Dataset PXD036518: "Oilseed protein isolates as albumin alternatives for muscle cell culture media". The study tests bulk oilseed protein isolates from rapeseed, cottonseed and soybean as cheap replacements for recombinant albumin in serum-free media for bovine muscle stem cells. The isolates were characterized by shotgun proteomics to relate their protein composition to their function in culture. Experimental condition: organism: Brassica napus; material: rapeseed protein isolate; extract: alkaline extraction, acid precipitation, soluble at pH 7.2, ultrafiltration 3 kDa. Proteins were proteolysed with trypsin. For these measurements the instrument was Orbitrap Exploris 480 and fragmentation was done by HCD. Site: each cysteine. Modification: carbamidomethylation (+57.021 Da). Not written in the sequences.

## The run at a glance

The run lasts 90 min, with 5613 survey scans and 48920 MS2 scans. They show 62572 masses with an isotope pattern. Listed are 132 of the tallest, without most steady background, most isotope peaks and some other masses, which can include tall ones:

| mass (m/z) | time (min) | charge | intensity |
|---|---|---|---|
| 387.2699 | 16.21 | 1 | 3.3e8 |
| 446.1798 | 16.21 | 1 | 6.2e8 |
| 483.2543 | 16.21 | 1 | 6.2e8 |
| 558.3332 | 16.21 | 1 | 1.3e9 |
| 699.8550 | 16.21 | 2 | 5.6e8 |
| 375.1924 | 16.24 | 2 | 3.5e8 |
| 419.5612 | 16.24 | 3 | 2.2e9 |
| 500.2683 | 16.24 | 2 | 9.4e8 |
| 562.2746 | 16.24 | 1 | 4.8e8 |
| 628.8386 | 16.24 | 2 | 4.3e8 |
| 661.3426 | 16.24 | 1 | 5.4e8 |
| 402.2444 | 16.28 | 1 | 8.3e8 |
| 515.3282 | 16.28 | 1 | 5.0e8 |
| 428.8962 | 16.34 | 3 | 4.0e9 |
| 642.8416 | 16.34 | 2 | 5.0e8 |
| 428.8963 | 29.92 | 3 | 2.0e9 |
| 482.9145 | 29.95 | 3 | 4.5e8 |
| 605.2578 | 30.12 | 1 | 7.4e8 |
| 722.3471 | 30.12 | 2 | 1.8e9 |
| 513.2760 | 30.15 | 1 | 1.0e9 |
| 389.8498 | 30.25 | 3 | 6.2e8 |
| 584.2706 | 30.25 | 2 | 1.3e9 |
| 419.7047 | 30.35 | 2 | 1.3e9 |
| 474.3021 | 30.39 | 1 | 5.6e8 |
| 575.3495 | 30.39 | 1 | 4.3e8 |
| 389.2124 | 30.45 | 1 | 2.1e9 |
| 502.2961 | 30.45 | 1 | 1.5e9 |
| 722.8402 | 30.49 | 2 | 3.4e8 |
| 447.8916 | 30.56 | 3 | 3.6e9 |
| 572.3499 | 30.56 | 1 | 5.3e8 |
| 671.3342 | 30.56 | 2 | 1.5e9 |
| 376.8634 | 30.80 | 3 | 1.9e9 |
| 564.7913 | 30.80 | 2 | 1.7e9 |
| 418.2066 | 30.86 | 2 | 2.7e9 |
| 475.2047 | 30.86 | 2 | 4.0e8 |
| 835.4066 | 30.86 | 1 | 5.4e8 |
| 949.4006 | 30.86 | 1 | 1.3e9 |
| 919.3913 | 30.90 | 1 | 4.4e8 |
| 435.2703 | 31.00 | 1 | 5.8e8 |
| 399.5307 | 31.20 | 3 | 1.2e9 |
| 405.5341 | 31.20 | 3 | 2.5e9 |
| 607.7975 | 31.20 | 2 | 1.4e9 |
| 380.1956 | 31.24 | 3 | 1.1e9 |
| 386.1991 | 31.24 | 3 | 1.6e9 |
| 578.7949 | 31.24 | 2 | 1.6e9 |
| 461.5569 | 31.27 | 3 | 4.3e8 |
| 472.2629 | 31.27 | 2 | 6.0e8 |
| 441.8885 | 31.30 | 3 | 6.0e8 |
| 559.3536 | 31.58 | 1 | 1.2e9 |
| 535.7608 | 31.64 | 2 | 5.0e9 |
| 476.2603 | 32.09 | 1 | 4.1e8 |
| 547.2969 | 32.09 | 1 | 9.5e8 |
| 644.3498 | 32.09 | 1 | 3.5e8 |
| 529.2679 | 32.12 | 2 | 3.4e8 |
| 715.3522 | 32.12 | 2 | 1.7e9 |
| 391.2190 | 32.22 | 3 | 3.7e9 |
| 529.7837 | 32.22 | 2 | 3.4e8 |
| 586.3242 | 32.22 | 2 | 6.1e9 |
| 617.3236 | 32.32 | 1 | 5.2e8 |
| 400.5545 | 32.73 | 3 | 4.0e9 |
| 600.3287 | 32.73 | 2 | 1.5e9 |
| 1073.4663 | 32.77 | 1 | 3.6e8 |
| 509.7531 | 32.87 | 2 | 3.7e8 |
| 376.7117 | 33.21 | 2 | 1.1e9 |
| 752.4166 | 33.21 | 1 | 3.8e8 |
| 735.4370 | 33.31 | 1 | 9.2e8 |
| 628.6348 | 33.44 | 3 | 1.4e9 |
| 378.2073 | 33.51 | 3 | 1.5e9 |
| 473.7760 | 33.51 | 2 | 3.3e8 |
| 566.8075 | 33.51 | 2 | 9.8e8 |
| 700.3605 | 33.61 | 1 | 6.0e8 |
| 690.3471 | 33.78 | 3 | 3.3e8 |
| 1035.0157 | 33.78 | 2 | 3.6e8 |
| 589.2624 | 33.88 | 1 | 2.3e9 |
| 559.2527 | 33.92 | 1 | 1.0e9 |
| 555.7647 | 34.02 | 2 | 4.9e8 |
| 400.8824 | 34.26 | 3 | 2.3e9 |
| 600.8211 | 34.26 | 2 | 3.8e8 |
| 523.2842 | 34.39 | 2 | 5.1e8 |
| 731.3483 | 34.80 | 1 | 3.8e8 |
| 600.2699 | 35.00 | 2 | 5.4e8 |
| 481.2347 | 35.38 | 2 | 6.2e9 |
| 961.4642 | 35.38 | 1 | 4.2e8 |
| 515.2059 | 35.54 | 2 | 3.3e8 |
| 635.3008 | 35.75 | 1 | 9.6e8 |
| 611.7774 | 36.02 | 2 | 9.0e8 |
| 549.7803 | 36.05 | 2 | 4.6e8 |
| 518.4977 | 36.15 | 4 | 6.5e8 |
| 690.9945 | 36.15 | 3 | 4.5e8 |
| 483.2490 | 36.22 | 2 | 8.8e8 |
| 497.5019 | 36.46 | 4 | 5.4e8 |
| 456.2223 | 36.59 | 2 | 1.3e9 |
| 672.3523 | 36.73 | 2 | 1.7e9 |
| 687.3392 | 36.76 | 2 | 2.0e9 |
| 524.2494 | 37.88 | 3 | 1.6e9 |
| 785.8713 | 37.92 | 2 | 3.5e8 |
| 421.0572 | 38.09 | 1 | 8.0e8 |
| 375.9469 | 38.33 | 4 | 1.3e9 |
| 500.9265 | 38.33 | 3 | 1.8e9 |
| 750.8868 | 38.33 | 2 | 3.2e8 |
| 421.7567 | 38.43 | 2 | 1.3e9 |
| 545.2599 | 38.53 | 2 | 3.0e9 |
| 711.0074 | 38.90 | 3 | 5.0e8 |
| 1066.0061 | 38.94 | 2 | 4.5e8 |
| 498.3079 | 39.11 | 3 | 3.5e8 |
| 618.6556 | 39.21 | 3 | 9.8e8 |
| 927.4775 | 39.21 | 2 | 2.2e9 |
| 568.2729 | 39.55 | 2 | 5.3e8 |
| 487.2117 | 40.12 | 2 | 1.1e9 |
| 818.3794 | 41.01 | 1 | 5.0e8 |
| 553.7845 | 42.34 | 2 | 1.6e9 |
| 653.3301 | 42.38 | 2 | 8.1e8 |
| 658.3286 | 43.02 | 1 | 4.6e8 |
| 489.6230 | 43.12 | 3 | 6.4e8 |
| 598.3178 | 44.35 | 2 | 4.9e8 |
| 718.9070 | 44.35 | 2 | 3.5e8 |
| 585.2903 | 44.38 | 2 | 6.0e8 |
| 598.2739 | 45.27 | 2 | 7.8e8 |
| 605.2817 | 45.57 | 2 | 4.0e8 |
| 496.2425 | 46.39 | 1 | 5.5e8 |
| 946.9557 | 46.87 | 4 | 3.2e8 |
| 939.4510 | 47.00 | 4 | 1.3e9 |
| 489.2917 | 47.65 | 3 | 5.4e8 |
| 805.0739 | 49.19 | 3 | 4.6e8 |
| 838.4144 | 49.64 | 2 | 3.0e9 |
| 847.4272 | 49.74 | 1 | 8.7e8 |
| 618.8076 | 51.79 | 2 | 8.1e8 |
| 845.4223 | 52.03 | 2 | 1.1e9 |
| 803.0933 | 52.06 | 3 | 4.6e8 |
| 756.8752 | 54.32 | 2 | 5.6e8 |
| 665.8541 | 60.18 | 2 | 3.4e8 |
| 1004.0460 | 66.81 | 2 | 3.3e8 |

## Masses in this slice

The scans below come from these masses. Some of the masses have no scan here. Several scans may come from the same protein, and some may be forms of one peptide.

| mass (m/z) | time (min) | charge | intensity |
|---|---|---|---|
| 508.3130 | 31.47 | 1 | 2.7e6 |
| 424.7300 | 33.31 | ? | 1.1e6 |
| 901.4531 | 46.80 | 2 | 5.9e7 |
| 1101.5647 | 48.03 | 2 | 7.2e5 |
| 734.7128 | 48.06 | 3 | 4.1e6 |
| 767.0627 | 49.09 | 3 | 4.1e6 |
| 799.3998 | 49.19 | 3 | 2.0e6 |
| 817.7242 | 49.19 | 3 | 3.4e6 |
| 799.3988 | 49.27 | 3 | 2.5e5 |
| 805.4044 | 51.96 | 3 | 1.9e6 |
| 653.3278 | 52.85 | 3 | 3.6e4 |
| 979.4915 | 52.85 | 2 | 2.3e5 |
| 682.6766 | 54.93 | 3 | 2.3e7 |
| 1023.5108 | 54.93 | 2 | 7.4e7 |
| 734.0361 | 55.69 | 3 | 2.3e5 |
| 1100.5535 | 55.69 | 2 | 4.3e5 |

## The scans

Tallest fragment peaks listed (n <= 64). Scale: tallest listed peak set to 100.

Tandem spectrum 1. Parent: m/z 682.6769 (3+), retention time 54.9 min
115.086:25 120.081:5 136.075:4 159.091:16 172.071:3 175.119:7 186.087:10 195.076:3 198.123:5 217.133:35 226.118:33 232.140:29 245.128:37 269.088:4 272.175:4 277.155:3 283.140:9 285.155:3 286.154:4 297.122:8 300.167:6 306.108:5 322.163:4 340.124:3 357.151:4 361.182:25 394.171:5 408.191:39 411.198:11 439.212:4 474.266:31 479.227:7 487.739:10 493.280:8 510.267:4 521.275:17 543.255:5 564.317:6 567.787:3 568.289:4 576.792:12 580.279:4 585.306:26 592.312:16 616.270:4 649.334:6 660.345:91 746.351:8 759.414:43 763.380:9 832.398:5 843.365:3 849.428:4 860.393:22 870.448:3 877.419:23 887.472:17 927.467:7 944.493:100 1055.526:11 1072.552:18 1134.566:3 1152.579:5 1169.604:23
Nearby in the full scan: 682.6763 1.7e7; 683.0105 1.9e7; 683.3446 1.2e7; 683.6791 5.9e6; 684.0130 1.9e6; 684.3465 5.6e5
Proposed sequence: PFYLAGNNPQGQVWIEGR
Estimated confidence: almost certain, 99%
Protein: Cruciferin (CRUA, P11090) (or a close relative)
Fragment assignments:
120.081,imm(F)
136.075,imm(Y)
159.091,imm(W)
172.071,GN internal
175.119,y1
186.087,QG internal
198.123,PQ-CO internal
217.133,a2
226.118,PQ internal
232.140,y2
245.128,b2
277.155,YL internal
283.140,PQG internal
285.155,GQV internal
286.154,VW internal
322.163,y5-NH3²⁺
357.151,AGNN internal
361.182,y3
408.191,b3
411.198,PQGQ internal
474.266,y4
493.280,a4
510.267,PQGQV internal
521.275,b4
564.317,a5
576.792,y10-NH3²⁺
585.306,y10²⁺
592.312,b5
649.334,b6
660.345,y5
746.351,b7-NH3
759.414,y6
763.380,b7
849.428,a8
860.393,b8-NH3
870.448,y7-NH3
877.419,b8
887.472,y7
927.467,y8-NH3
944.493,y8
1055.526,y9-NH3
1072.552,y9
1152.579,y10-NH3
1169.604,y10

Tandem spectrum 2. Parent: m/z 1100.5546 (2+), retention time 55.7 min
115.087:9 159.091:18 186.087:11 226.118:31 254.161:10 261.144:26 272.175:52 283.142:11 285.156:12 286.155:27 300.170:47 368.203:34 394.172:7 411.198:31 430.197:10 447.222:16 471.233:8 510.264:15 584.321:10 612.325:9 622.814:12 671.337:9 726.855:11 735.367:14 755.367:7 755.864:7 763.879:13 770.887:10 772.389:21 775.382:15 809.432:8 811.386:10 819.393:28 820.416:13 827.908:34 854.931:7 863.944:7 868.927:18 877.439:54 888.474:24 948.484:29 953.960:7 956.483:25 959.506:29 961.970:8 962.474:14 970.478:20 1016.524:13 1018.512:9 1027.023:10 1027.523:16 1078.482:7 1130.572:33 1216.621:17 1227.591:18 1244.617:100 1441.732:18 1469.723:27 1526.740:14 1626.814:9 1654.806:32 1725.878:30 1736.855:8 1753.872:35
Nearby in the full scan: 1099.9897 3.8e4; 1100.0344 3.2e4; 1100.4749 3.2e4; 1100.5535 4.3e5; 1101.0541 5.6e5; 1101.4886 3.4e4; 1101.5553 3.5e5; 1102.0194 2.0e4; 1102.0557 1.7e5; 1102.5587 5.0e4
Proposed sequence: NPRPFYLAGNNPQGQVWIE
Estimated confidence: almost certain, 99%
Protein: Cruciferin (CRUA, P11090) (or a close relative)
Fragment assignments:
159.091,imm(W)
186.087,QG internal
226.118,PQ internal
254.161,PR internal
261.144,y2
272.175,WI-CO internal
283.142,PQG internal
285.156,GQV internal
286.155,VW internal
300.170,WI internal
368.203,b3
411.198,PQGQ internal
447.222,y3
471.233,GQVW internal
510.264,PQGQV internal
612.325,b5
622.814,b11²⁺
671.337,b12²⁺
726.855,b13-NH3²⁺
735.367,b13²⁺
755.367,b14-NH3²⁺
755.864,b14-NH3²⁺ M+1
763.879,b14²⁺
775.382,b6
819.393,b15-NH3²⁺
827.908,b15²⁺
868.927,b16-NH3²⁺
877.439,b16²⁺
888.474,b7
956.483,y8
959.506,b8
961.970,b17-NH3²⁺
962.474,b17-NH3²⁺ M+1
970.478,b17²⁺
1016.524,b9
1018.512,b18-NH3²⁺
1027.023,b18²⁺
1027.523,b18²⁺ M+1
1130.572,b10
1216.621,a11
1227.591,b11-NH3
1244.617,b11
1441.732,a13
1469.723,b13
1526.740,b14
1626.814,a15
1654.806,b15
1725.878,a16
1736.855,b16-NH3
1753.872,b16

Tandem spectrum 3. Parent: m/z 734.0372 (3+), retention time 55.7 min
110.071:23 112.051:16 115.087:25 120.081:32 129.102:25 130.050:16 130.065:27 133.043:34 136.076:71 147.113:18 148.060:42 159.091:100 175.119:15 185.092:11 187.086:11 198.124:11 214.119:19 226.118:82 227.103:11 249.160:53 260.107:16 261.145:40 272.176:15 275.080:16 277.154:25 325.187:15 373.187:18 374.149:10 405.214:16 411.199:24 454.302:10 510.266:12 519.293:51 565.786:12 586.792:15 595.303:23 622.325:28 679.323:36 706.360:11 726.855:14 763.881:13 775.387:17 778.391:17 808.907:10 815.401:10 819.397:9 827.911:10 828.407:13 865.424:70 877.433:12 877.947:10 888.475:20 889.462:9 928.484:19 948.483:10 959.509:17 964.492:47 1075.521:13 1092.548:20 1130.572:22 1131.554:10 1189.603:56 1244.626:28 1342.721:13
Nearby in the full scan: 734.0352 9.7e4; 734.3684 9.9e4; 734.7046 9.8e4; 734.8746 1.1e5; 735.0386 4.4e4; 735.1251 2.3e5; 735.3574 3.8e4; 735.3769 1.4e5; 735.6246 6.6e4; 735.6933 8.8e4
The same neutral mass as scan 2, in a different charge state and at about the same time. The peaks in common include scan 2's b7, b8, b10, b11, b14²⁺, b15²⁺, b16²⁺ and y2.
Proposed sequence: NPRPFYLAGNNPQGQVWIE
Estimated confidence: almost certain, 99%
Protein: Cruciferin (CRUA, P11090) (or a close relative)
Fragment assignments:
120.081,imm(F)
130.050,y1-H2O
136.076,imm(Y)
148.060,y1
159.091,imm(W)
261.145,y2
405.214,YLAG internal
411.199,PQGQ internal
510.266,PQGQV internal
565.786,b10²⁺
595.303,b5-NH3
726.855,b13-NH3²⁺
763.881,b14²⁺
775.387,b6
819.397,b15-NH3²⁺
827.911,b15²⁺
828.407,b15²⁺ M+1
877.433,b16²⁺
888.475,b7
959.509,b8
1130.572,b10
1244.626,b11

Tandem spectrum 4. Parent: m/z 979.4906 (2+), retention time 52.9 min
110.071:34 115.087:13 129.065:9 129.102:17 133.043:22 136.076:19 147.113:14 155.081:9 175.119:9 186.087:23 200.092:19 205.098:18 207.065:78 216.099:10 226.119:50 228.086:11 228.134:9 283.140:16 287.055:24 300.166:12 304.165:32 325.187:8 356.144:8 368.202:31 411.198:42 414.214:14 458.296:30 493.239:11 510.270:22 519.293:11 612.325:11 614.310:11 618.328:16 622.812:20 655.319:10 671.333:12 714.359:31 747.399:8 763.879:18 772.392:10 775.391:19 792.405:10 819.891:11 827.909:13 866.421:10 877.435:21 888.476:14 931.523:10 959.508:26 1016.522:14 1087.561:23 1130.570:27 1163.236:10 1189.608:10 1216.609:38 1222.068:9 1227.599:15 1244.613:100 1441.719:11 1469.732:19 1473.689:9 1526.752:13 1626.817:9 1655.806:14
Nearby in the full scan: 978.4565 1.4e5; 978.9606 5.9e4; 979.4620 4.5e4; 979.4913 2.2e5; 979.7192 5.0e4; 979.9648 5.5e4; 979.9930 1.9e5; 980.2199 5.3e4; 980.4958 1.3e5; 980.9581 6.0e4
Compared with scan 3, this peptide measures about 242.12 Da lighter. Recurring here: that scan's b6, b7, b8, b10, b11, b14²⁺, b15²⁺ and b16²⁺.
Proposed sequence: NPRPFYLAGNNPQGQVW
Estimated confidence: almost certain, 99%
Protein: Cruciferin (CRUA, P11090) (or a close relative)
Fragment assignments:
136.076,imm(Y)
205.098,y1
283.140,PQG internal
304.165,y2
368.202,b3
411.198,PQGQ internal
414.214,y3-H2O
510.270,PQGQV internal
612.325,b5
614.310,b11-NH3²⁺
622.812,b11²⁺
671.333,b12²⁺
714.359,y6
747.399,a6
763.879,b14²⁺
775.391,b6
827.909,b15²⁺
877.435,b16²⁺
888.476,b7
959.508,b8
1016.522,b9
1130.570,b10
1227.599,b11-NH3
1244.613,b11
1469.732,b13
1526.752,b14

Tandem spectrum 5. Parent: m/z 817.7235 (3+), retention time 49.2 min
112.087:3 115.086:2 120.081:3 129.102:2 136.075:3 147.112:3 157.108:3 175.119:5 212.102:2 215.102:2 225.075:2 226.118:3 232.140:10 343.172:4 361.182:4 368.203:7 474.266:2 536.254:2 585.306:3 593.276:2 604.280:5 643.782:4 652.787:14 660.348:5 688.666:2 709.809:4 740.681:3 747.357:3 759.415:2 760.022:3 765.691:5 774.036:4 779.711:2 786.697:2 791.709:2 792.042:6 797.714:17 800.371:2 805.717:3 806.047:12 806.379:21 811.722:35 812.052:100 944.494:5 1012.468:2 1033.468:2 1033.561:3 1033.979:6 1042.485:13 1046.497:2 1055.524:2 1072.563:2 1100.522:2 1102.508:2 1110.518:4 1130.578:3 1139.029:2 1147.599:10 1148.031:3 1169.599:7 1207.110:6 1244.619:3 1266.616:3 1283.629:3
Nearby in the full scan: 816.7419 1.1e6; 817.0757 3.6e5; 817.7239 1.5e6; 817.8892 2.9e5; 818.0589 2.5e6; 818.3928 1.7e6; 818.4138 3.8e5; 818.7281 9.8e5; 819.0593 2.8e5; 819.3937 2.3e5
Proposed sequence: no peptide assigned

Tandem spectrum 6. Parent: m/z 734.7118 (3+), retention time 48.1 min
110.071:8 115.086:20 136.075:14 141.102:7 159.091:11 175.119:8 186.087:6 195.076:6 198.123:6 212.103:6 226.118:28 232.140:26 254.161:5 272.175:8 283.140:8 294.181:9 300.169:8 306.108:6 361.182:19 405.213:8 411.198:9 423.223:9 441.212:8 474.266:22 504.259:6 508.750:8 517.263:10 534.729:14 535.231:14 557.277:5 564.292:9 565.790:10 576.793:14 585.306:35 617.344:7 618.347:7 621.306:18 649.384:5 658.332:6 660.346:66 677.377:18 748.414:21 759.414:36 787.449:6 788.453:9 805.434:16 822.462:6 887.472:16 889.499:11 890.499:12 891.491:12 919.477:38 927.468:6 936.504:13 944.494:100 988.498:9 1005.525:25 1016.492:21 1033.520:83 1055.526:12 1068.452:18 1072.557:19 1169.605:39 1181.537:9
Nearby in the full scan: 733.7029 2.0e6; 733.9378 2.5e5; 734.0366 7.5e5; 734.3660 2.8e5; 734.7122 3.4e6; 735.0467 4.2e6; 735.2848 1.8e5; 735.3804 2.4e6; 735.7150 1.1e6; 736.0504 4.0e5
Against scan 1, the neutral mass is about 156.10 Da heavier. Shared peaks include that scan's y4, y5, y6, y7, y8, y9, y10 and y10²⁺. Shifted by that mass: scan 1's b3 to 564.292 (b4 here), b4 to 677.377 (b5 here), b5 to 748.414 (b6 here), b6 to 805.434 (b7 here), b7 to 919.477 (b8 here).
Proposed sequence: RPFYLAGNNPQGQVWIEGR
Estimated confidence: almost certain, 99%
Protein: Cruciferin (CRUA, P11090) (or a close relative)
Fragment assignments:
136.075,imm(Y)
159.091,imm(W)
175.119,y1
186.087,QG internal
198.123,PQ-CO internal
212.103,NP internal
226.118,PQ internal
232.140,y2
254.161,b2
272.175,WI-CO internal
283.140,PQG internal
300.169,WI internal
361.182,y3
405.213,YLAG internal
411.198,PQGQ internal
474.266,y4
508.750,b9-NH3²⁺
517.263,b9²⁺
557.277,b10-NH3²⁺
564.292,b4
565.790,b10²⁺
576.793,y10-NH3²⁺
585.306,y10²⁺
621.306,b11-NH3²⁺
649.384,a5
658.332,b12²⁺
660.346,y5
677.377,b5
748.414,b6
759.414,y6
805.434,b7
887.472,y7
919.477,b8
927.468,y8-NH3
944.494,y8
1005.525,a9
1016.492,b9-NH3
1033.520,b9
1055.526,y9-NH3
1072.557,y9
1169.605,y10

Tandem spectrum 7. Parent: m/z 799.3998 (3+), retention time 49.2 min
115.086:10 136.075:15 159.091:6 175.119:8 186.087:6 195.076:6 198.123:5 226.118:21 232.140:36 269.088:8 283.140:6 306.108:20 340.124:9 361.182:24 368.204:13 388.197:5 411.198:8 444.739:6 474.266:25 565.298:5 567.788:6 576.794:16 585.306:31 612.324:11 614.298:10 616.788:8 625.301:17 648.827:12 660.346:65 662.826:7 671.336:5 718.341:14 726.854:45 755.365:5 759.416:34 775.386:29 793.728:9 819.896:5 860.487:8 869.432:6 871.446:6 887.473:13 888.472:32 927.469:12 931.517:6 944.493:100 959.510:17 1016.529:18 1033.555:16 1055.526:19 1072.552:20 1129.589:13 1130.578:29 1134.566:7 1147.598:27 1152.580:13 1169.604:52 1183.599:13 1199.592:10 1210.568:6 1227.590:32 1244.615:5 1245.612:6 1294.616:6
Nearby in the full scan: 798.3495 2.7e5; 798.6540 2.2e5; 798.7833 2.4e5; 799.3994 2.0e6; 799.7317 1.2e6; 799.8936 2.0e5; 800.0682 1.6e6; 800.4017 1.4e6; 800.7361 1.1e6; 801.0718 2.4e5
Relative to scan 6, this peptide measures about 194.06 Da heavier. Shared peaks include that scan's y4, y5, y6, y7, y8, y9, y10 and y10²⁺. Moved by the same mass, divided by the ion's charge: that scan's b9 to 1227.590 (b11 here), b9²⁺ to 614.298 (b11²⁺ here), b10²⁺ to 662.826 (b12²⁺ here), b12²⁺ to 755.365 (b14²⁺ here).
Proposed sequence: NPRPFYLAGNN[-17.0265]PQGQVWIEGR
Estimated confidence: more likely than not, 70%
Competing matches: anything else [less likely, 30%]
Protein: Cruciferin (CRUA, P11090) (or a close relative), if the peptide is right
Fragment assignments:
136.075,imm(Y)
159.091,imm(W)
175.119,y1
186.087,QG internal
195.076,b2-NH3
198.123,PQ-CO internal
226.118,PQ internal
232.140,y2
269.088,GNN[-17.0265] internal
283.140,PQG internal
340.124,AGNN[-17.0265] internal
361.182,y3
368.204,b3
388.197,b6²⁺
411.198,PQGQ internal
444.739,b7²⁺
474.266,y4
576.794,y10-NH3²⁺
585.306,y10²⁺
612.324,b5
614.298,b11²⁺
625.301,y11-NH3²⁺
660.346,y5
662.826,b12²⁺
718.341,b13-NH3²⁺
726.854,b13²⁺
755.365,b14²⁺
759.416,y6
775.386,b6
793.728,prec-NH3³⁺
871.446,b7-NH3
887.473,y7
888.472,b7
927.469,y8-NH3
931.517,a8
944.493,y8
959.510,b8
1016.529,b9
1055.526,y9-NH3
1072.552,y9
1130.578,b10
1152.580,y10-NH3
1169.604,y10
1199.592,a11
1210.568,b11-NH3
1227.590,b11

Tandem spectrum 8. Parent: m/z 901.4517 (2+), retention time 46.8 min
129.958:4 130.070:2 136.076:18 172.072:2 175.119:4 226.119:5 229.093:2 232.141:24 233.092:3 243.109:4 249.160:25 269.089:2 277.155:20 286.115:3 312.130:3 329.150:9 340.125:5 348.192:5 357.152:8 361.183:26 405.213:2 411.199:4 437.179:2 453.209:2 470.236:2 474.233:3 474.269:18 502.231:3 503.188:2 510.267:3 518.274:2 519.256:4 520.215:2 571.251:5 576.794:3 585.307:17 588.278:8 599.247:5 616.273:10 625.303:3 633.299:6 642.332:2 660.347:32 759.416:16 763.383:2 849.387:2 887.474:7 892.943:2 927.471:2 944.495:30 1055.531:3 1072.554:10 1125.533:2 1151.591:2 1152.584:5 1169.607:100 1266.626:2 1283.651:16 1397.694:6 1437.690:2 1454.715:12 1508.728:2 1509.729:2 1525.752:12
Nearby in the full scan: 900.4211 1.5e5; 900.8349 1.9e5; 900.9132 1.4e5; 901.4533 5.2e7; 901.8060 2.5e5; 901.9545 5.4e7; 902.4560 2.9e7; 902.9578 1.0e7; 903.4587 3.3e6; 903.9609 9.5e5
Compared with scan 1, the neutral mass is about 244.12 Da lighter. The peaks in common include scan 1's y4, y5, y6, y7, y8, y9, y10 and y10²⁺. Shifted by that mass: scan 1's b4 to 277.155 (b2 here), b5 to 348.192 (b3 here), b6 to 405.213 (b4 here), b7 to 519.256 (b5 here), b8 to 633.299 (b6 here).
Proposed sequence: YLAGNNPQGQVWIEGR
Estimated confidence: almost certain, 99%
Protein: Cruciferin (CRUA, P11090) (or a close relative)
Fragment assignments:
136.076,imm(Y)
172.072,GN internal
175.119,y1
226.119,PQ internal
229.093,NN internal
232.141,y2
243.109,AGN internal
249.160,a2
277.155,b2
286.115,GNN internal
348.192,b3
357.152,AGNN internal
361.183,y3
405.213,b4
411.199,PQGQ internal
474.269,y4
502.231,b5-NH3
510.267,PQGQV internal
519.256,b5
576.794,y10-NH3²⁺
585.307,y10²⁺
616.273,b6-NH3
633.299,b6
642.332,y11²⁺
660.347,y5
759.416,y6
763.383,y14²⁺
887.474,y7
892.943,prec-NH3²⁺
927.471,y8-NH3
944.495,y8
1055.531,y9-NH3
1072.554,y9
1125.533,b11-NH3
1151.591,y10-H2O
1152.584,y10-NH3
1169.607,y10
1266.626,y11-NH3
1283.651,y11
1397.694,y12
1437.690,y13-NH3
1454.715,y13
1508.728,y14-NH3
1509.729,y14-NH3 M+1
1525.752,y14

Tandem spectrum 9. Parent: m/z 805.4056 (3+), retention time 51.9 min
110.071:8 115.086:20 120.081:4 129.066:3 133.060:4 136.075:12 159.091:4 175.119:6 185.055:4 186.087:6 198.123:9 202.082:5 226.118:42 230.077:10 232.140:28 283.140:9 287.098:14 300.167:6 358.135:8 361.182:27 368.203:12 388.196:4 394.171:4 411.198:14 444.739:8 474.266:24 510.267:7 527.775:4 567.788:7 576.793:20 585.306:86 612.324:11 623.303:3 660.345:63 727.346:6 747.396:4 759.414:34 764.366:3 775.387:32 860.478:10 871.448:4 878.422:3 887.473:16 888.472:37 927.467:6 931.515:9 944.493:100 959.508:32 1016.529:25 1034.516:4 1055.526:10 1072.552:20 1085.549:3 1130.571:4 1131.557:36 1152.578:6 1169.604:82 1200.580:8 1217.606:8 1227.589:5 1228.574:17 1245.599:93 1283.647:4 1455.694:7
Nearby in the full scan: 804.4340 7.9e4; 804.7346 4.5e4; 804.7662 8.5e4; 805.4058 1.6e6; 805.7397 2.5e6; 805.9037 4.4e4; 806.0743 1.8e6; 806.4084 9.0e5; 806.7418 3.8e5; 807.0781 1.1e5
Relative to scan 6, the neutral mass is about 212.08 Da heavier. Shared peaks include that scan's y4, y5, y6, y7, y8, y9, y10 and y10²⁺. Moved by the same mass, divided by the ion's charge: scan 6's b8 to 1131.557 (b10 here), b9 to 1245.599 (b11 here), b9²⁺ to 623.303 (b11²⁺ here), b12²⁺ to 764.366 (b14²⁺ here).
Proposed sequence: NPRPFYLAGN[+0.9840]NPQGQVWIEGR
Estimated confidence: highly likely, 90%
Competing matches: NPRPFYLAGNN[+0.9840]PQGQVWIEGR [less likely, 5%]
These differ only in where the modification sits.
Protein: Cruciferin (CRUA, P11090) (or a close relative)
Fragment assignments, taking the likeliest candidate:
120.081,imm(F)
129.066,AG internal
136.075,imm(Y)
159.091,imm(W)
175.119,y1
186.087,QG internal
198.123,PQ-CO internal
202.082,N[+0.9840]N-CO internal
226.118,PQ internal
230.077,N[+0.9840]N internal
232.140,y2
283.140,PQG internal
287.098,GN[+0.9840]N internal
358.135,AGN[+0.9840]N internal
361.182,y3
368.203,b3
388.196,b6²⁺
411.198,PQGQ internal
444.739,b7²⁺
474.266,y4
510.267,PQGQV internal
527.775,y9-H2O²⁺
576.793,y10-NH3²⁺
585.306,y10²⁺
612.324,b5
623.303,b11²⁺
660.345,y5
727.346,b13-NH3²⁺
747.396,a6
759.414,y6
764.366,b14²⁺
775.387,b6
860.478,a7
871.448,b7-NH3
887.473,y7
888.472,b7
927.467,y8-NH3
931.515,a8
944.493,y8
959.508,b8
1016.529,b9
1055.526,y9-NH3
1072.552,y9
1131.557,b10
1152.578,y10-NH3
1169.604,y10
1217.606,a11
1227.589,b11-H2O
1228.574,b11-NH3
1245.599,b11
1283.647,y11
1455.694,y13

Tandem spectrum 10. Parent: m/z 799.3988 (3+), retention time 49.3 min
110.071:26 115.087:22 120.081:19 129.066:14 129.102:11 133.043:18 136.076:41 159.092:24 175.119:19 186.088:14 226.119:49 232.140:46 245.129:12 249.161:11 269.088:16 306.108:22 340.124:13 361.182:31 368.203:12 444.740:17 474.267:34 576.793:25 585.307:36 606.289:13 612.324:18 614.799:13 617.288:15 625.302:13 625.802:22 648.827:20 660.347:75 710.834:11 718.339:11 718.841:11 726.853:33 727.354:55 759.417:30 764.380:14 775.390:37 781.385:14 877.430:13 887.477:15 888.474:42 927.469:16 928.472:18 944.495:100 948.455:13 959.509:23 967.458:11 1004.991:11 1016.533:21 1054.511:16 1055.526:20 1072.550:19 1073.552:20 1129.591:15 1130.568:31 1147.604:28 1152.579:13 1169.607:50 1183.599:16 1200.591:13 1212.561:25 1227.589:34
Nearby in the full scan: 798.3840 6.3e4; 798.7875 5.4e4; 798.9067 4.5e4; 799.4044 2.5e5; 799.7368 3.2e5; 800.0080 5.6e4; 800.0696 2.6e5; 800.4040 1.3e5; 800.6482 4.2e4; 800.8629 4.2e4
Relative to scan 9, the neutral mass is about 18.02 Da lighter. Recurring here: that scan's y4, y5, y6, y7, y8, y9, y10 and y10²⁺. Shifted by that mass: scan 9's b11 to 1227.589.
Proposed sequence: NPRPFYLAGNN[-17.0265]PQGQVWIEGR
Estimated confidence: highly likely, 85%
Competing matches: NPRPFYLAGN[-17.0265]NPQGQVWIEGR [less likely, 5%]
These differ only in where the modification sits.
Protein: Cruciferin (CRUA, P11090) (or a close relative)
Fragment assignments, taking the likeliest candidate:
120.081,imm(F)
129.066,AG internal
136.076,imm(Y)
159.092,imm(W)
175.119,y1
186.088,QG internal
226.119,PQ internal
232.140,y2
245.129,PF internal
269.088,GNN[-17.0265] internal
340.124,AGNN[-17.0265] internal
361.182,y3
368.203,b3
444.740,b7²⁺
474.267,y4
576.793,y10-NH3²⁺
585.307,y10²⁺
612.324,b5
625.302,y11-NH3²⁺
660.347,y5
710.834,y13-NH3²⁺
718.339,b13-NH3²⁺
718.841,b13-NH3²⁺ M+1
726.853,b13²⁺
727.354,b13²⁺ M+1
759.417,y6
775.390,b6
887.477,y7
888.474,b7
927.469,y8-NH3
928.472,y8-NH3 M+1
944.495,y8
959.509,b8
1016.533,b9
1055.526,y9-NH3
1072.550,y9
1073.552,y9 M+1
1130.568,b10
1152.579,y10-NH3
1169.607,y10
1227.589,b11

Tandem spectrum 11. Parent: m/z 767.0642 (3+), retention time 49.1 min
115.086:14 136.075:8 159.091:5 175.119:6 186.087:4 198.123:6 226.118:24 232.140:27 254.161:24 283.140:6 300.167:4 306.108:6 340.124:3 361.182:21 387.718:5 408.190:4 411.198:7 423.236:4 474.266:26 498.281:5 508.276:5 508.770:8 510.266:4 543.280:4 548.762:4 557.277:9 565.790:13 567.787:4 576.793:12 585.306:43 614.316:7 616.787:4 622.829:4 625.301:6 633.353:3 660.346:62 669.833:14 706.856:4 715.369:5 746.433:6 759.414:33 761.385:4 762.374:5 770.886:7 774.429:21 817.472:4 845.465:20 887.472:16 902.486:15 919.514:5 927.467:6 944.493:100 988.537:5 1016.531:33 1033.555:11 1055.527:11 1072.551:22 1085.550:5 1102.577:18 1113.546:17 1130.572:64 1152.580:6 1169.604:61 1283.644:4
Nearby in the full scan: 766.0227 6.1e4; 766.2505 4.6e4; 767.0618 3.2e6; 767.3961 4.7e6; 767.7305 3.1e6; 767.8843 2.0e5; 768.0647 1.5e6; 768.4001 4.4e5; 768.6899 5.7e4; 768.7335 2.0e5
Relative to scan 6, the neutral mass is about 97.06 Da heavier. The peaks in common include that scan's y4, y5, y6, y7, y8, y9, y10 and y10²⁺. Moved by the same mass: scan 6's b5 to 774.429 (b6 here), b6 to 845.465 (b7 here), b7 to 902.486 (b8 here), b8 to 1016.531 (b9 here), b9 to 1130.572 (b10 here).
Proposed sequence: PRPFYLAGNNPQGQVWIEGR
Estimated confidence: almost certain, 99%
Protein: Cruciferin (CRUA, P11090) (or a close relative)
Fragment assignments:
136.075,imm(Y)
159.091,imm(W)
175.119,y1
186.087,QG internal
198.123,PQ-CO internal
226.118,PQ internal
232.140,y2
254.161,b2
283.140,PQG internal
361.182,y3
387.718,b6²⁺
408.190,PFY internal
411.198,PQGQ internal
423.236,b7²⁺
474.266,y4
498.281,b4
508.770,b9²⁺
510.266,PQGQV internal
557.277,b10-NH3²⁺
565.790,b10²⁺
576.793,y10-NH3²⁺
585.306,y10²⁺
614.316,b11²⁺
660.346,y5
669.833,b12-NH3²⁺
706.856,b13²⁺
746.433,a6
759.414,y6
761.385,prec-NH3³⁺
762.374,b14-NH3²⁺
770.886,b14²⁺
774.429,b6
817.472,a7
845.465,b7
887.472,y7
902.486,b8
927.467,y8-NH3
944.493,y8
988.537,a9
1016.531,b9
1055.527,y9-NH3
1072.551,y9
1102.577,a10
1113.546,b10-NH3
1130.572,b10
1152.580,y10-NH3
1169.604,y10
1283.644,y11

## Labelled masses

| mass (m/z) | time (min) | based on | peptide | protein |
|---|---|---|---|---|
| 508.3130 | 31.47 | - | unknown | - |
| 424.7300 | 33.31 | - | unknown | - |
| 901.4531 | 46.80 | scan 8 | YLAGNNPQGQVWIEGR | CRUA (or a close relative) |
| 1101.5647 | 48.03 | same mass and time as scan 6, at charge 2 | RPFYLAGNNPQGQVWIEGR | CRUA (or a close relative) |
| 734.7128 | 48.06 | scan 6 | RPFYLAGNNPQGQVWIEGR | CRUA (or a close relative) |
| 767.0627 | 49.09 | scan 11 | PRPFYLAGNNPQGQVWIEGR | CRUA (or a close relative) |
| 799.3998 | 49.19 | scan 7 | NPRPFYLAGNN[-17.0265]PQGQVWIEGR (uncertain) | CRUA (or a close relative), if the peptide is right |
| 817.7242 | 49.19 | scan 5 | unknown | - |
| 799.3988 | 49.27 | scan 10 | NPRPFYLAGNN[-17.0265]PQGQVWIEGR (site uncertain) | CRUA (or a close relative) |
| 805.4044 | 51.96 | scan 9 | NPRPFYLAGN[+0.9840]NPQGQVWIEGR (site uncertain) | CRUA (or a close relative) |
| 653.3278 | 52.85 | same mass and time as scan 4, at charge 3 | NPRPFYLAGNNPQGQVW | CRUA (or a close relative) |
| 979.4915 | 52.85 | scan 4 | NPRPFYLAGNNPQGQVW | CRUA (or a close relative) |
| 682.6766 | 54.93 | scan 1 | PFYLAGNNPQGQVWIEGR | CRUA (or a close relative) |
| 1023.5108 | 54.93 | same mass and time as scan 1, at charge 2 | PFYLAGNNPQGQVWIEGR | CRUA (or a close relative) |
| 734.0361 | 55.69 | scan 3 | NPRPFYLAGNNPQGQVWIE | CRUA (or a close relative) |
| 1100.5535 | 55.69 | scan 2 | NPRPFYLAGNNPQGQVWIE | CRUA (or a close relative) |

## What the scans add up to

- Scans 1, 2, 3, 4, 6, 8, 9, 10 and 11: 7 peptides of Cruciferin (CRUA, P11090). These scans cover residues 213-233 of its 488 residues. Each could also come from a close relative. Scan 7 may belong here too.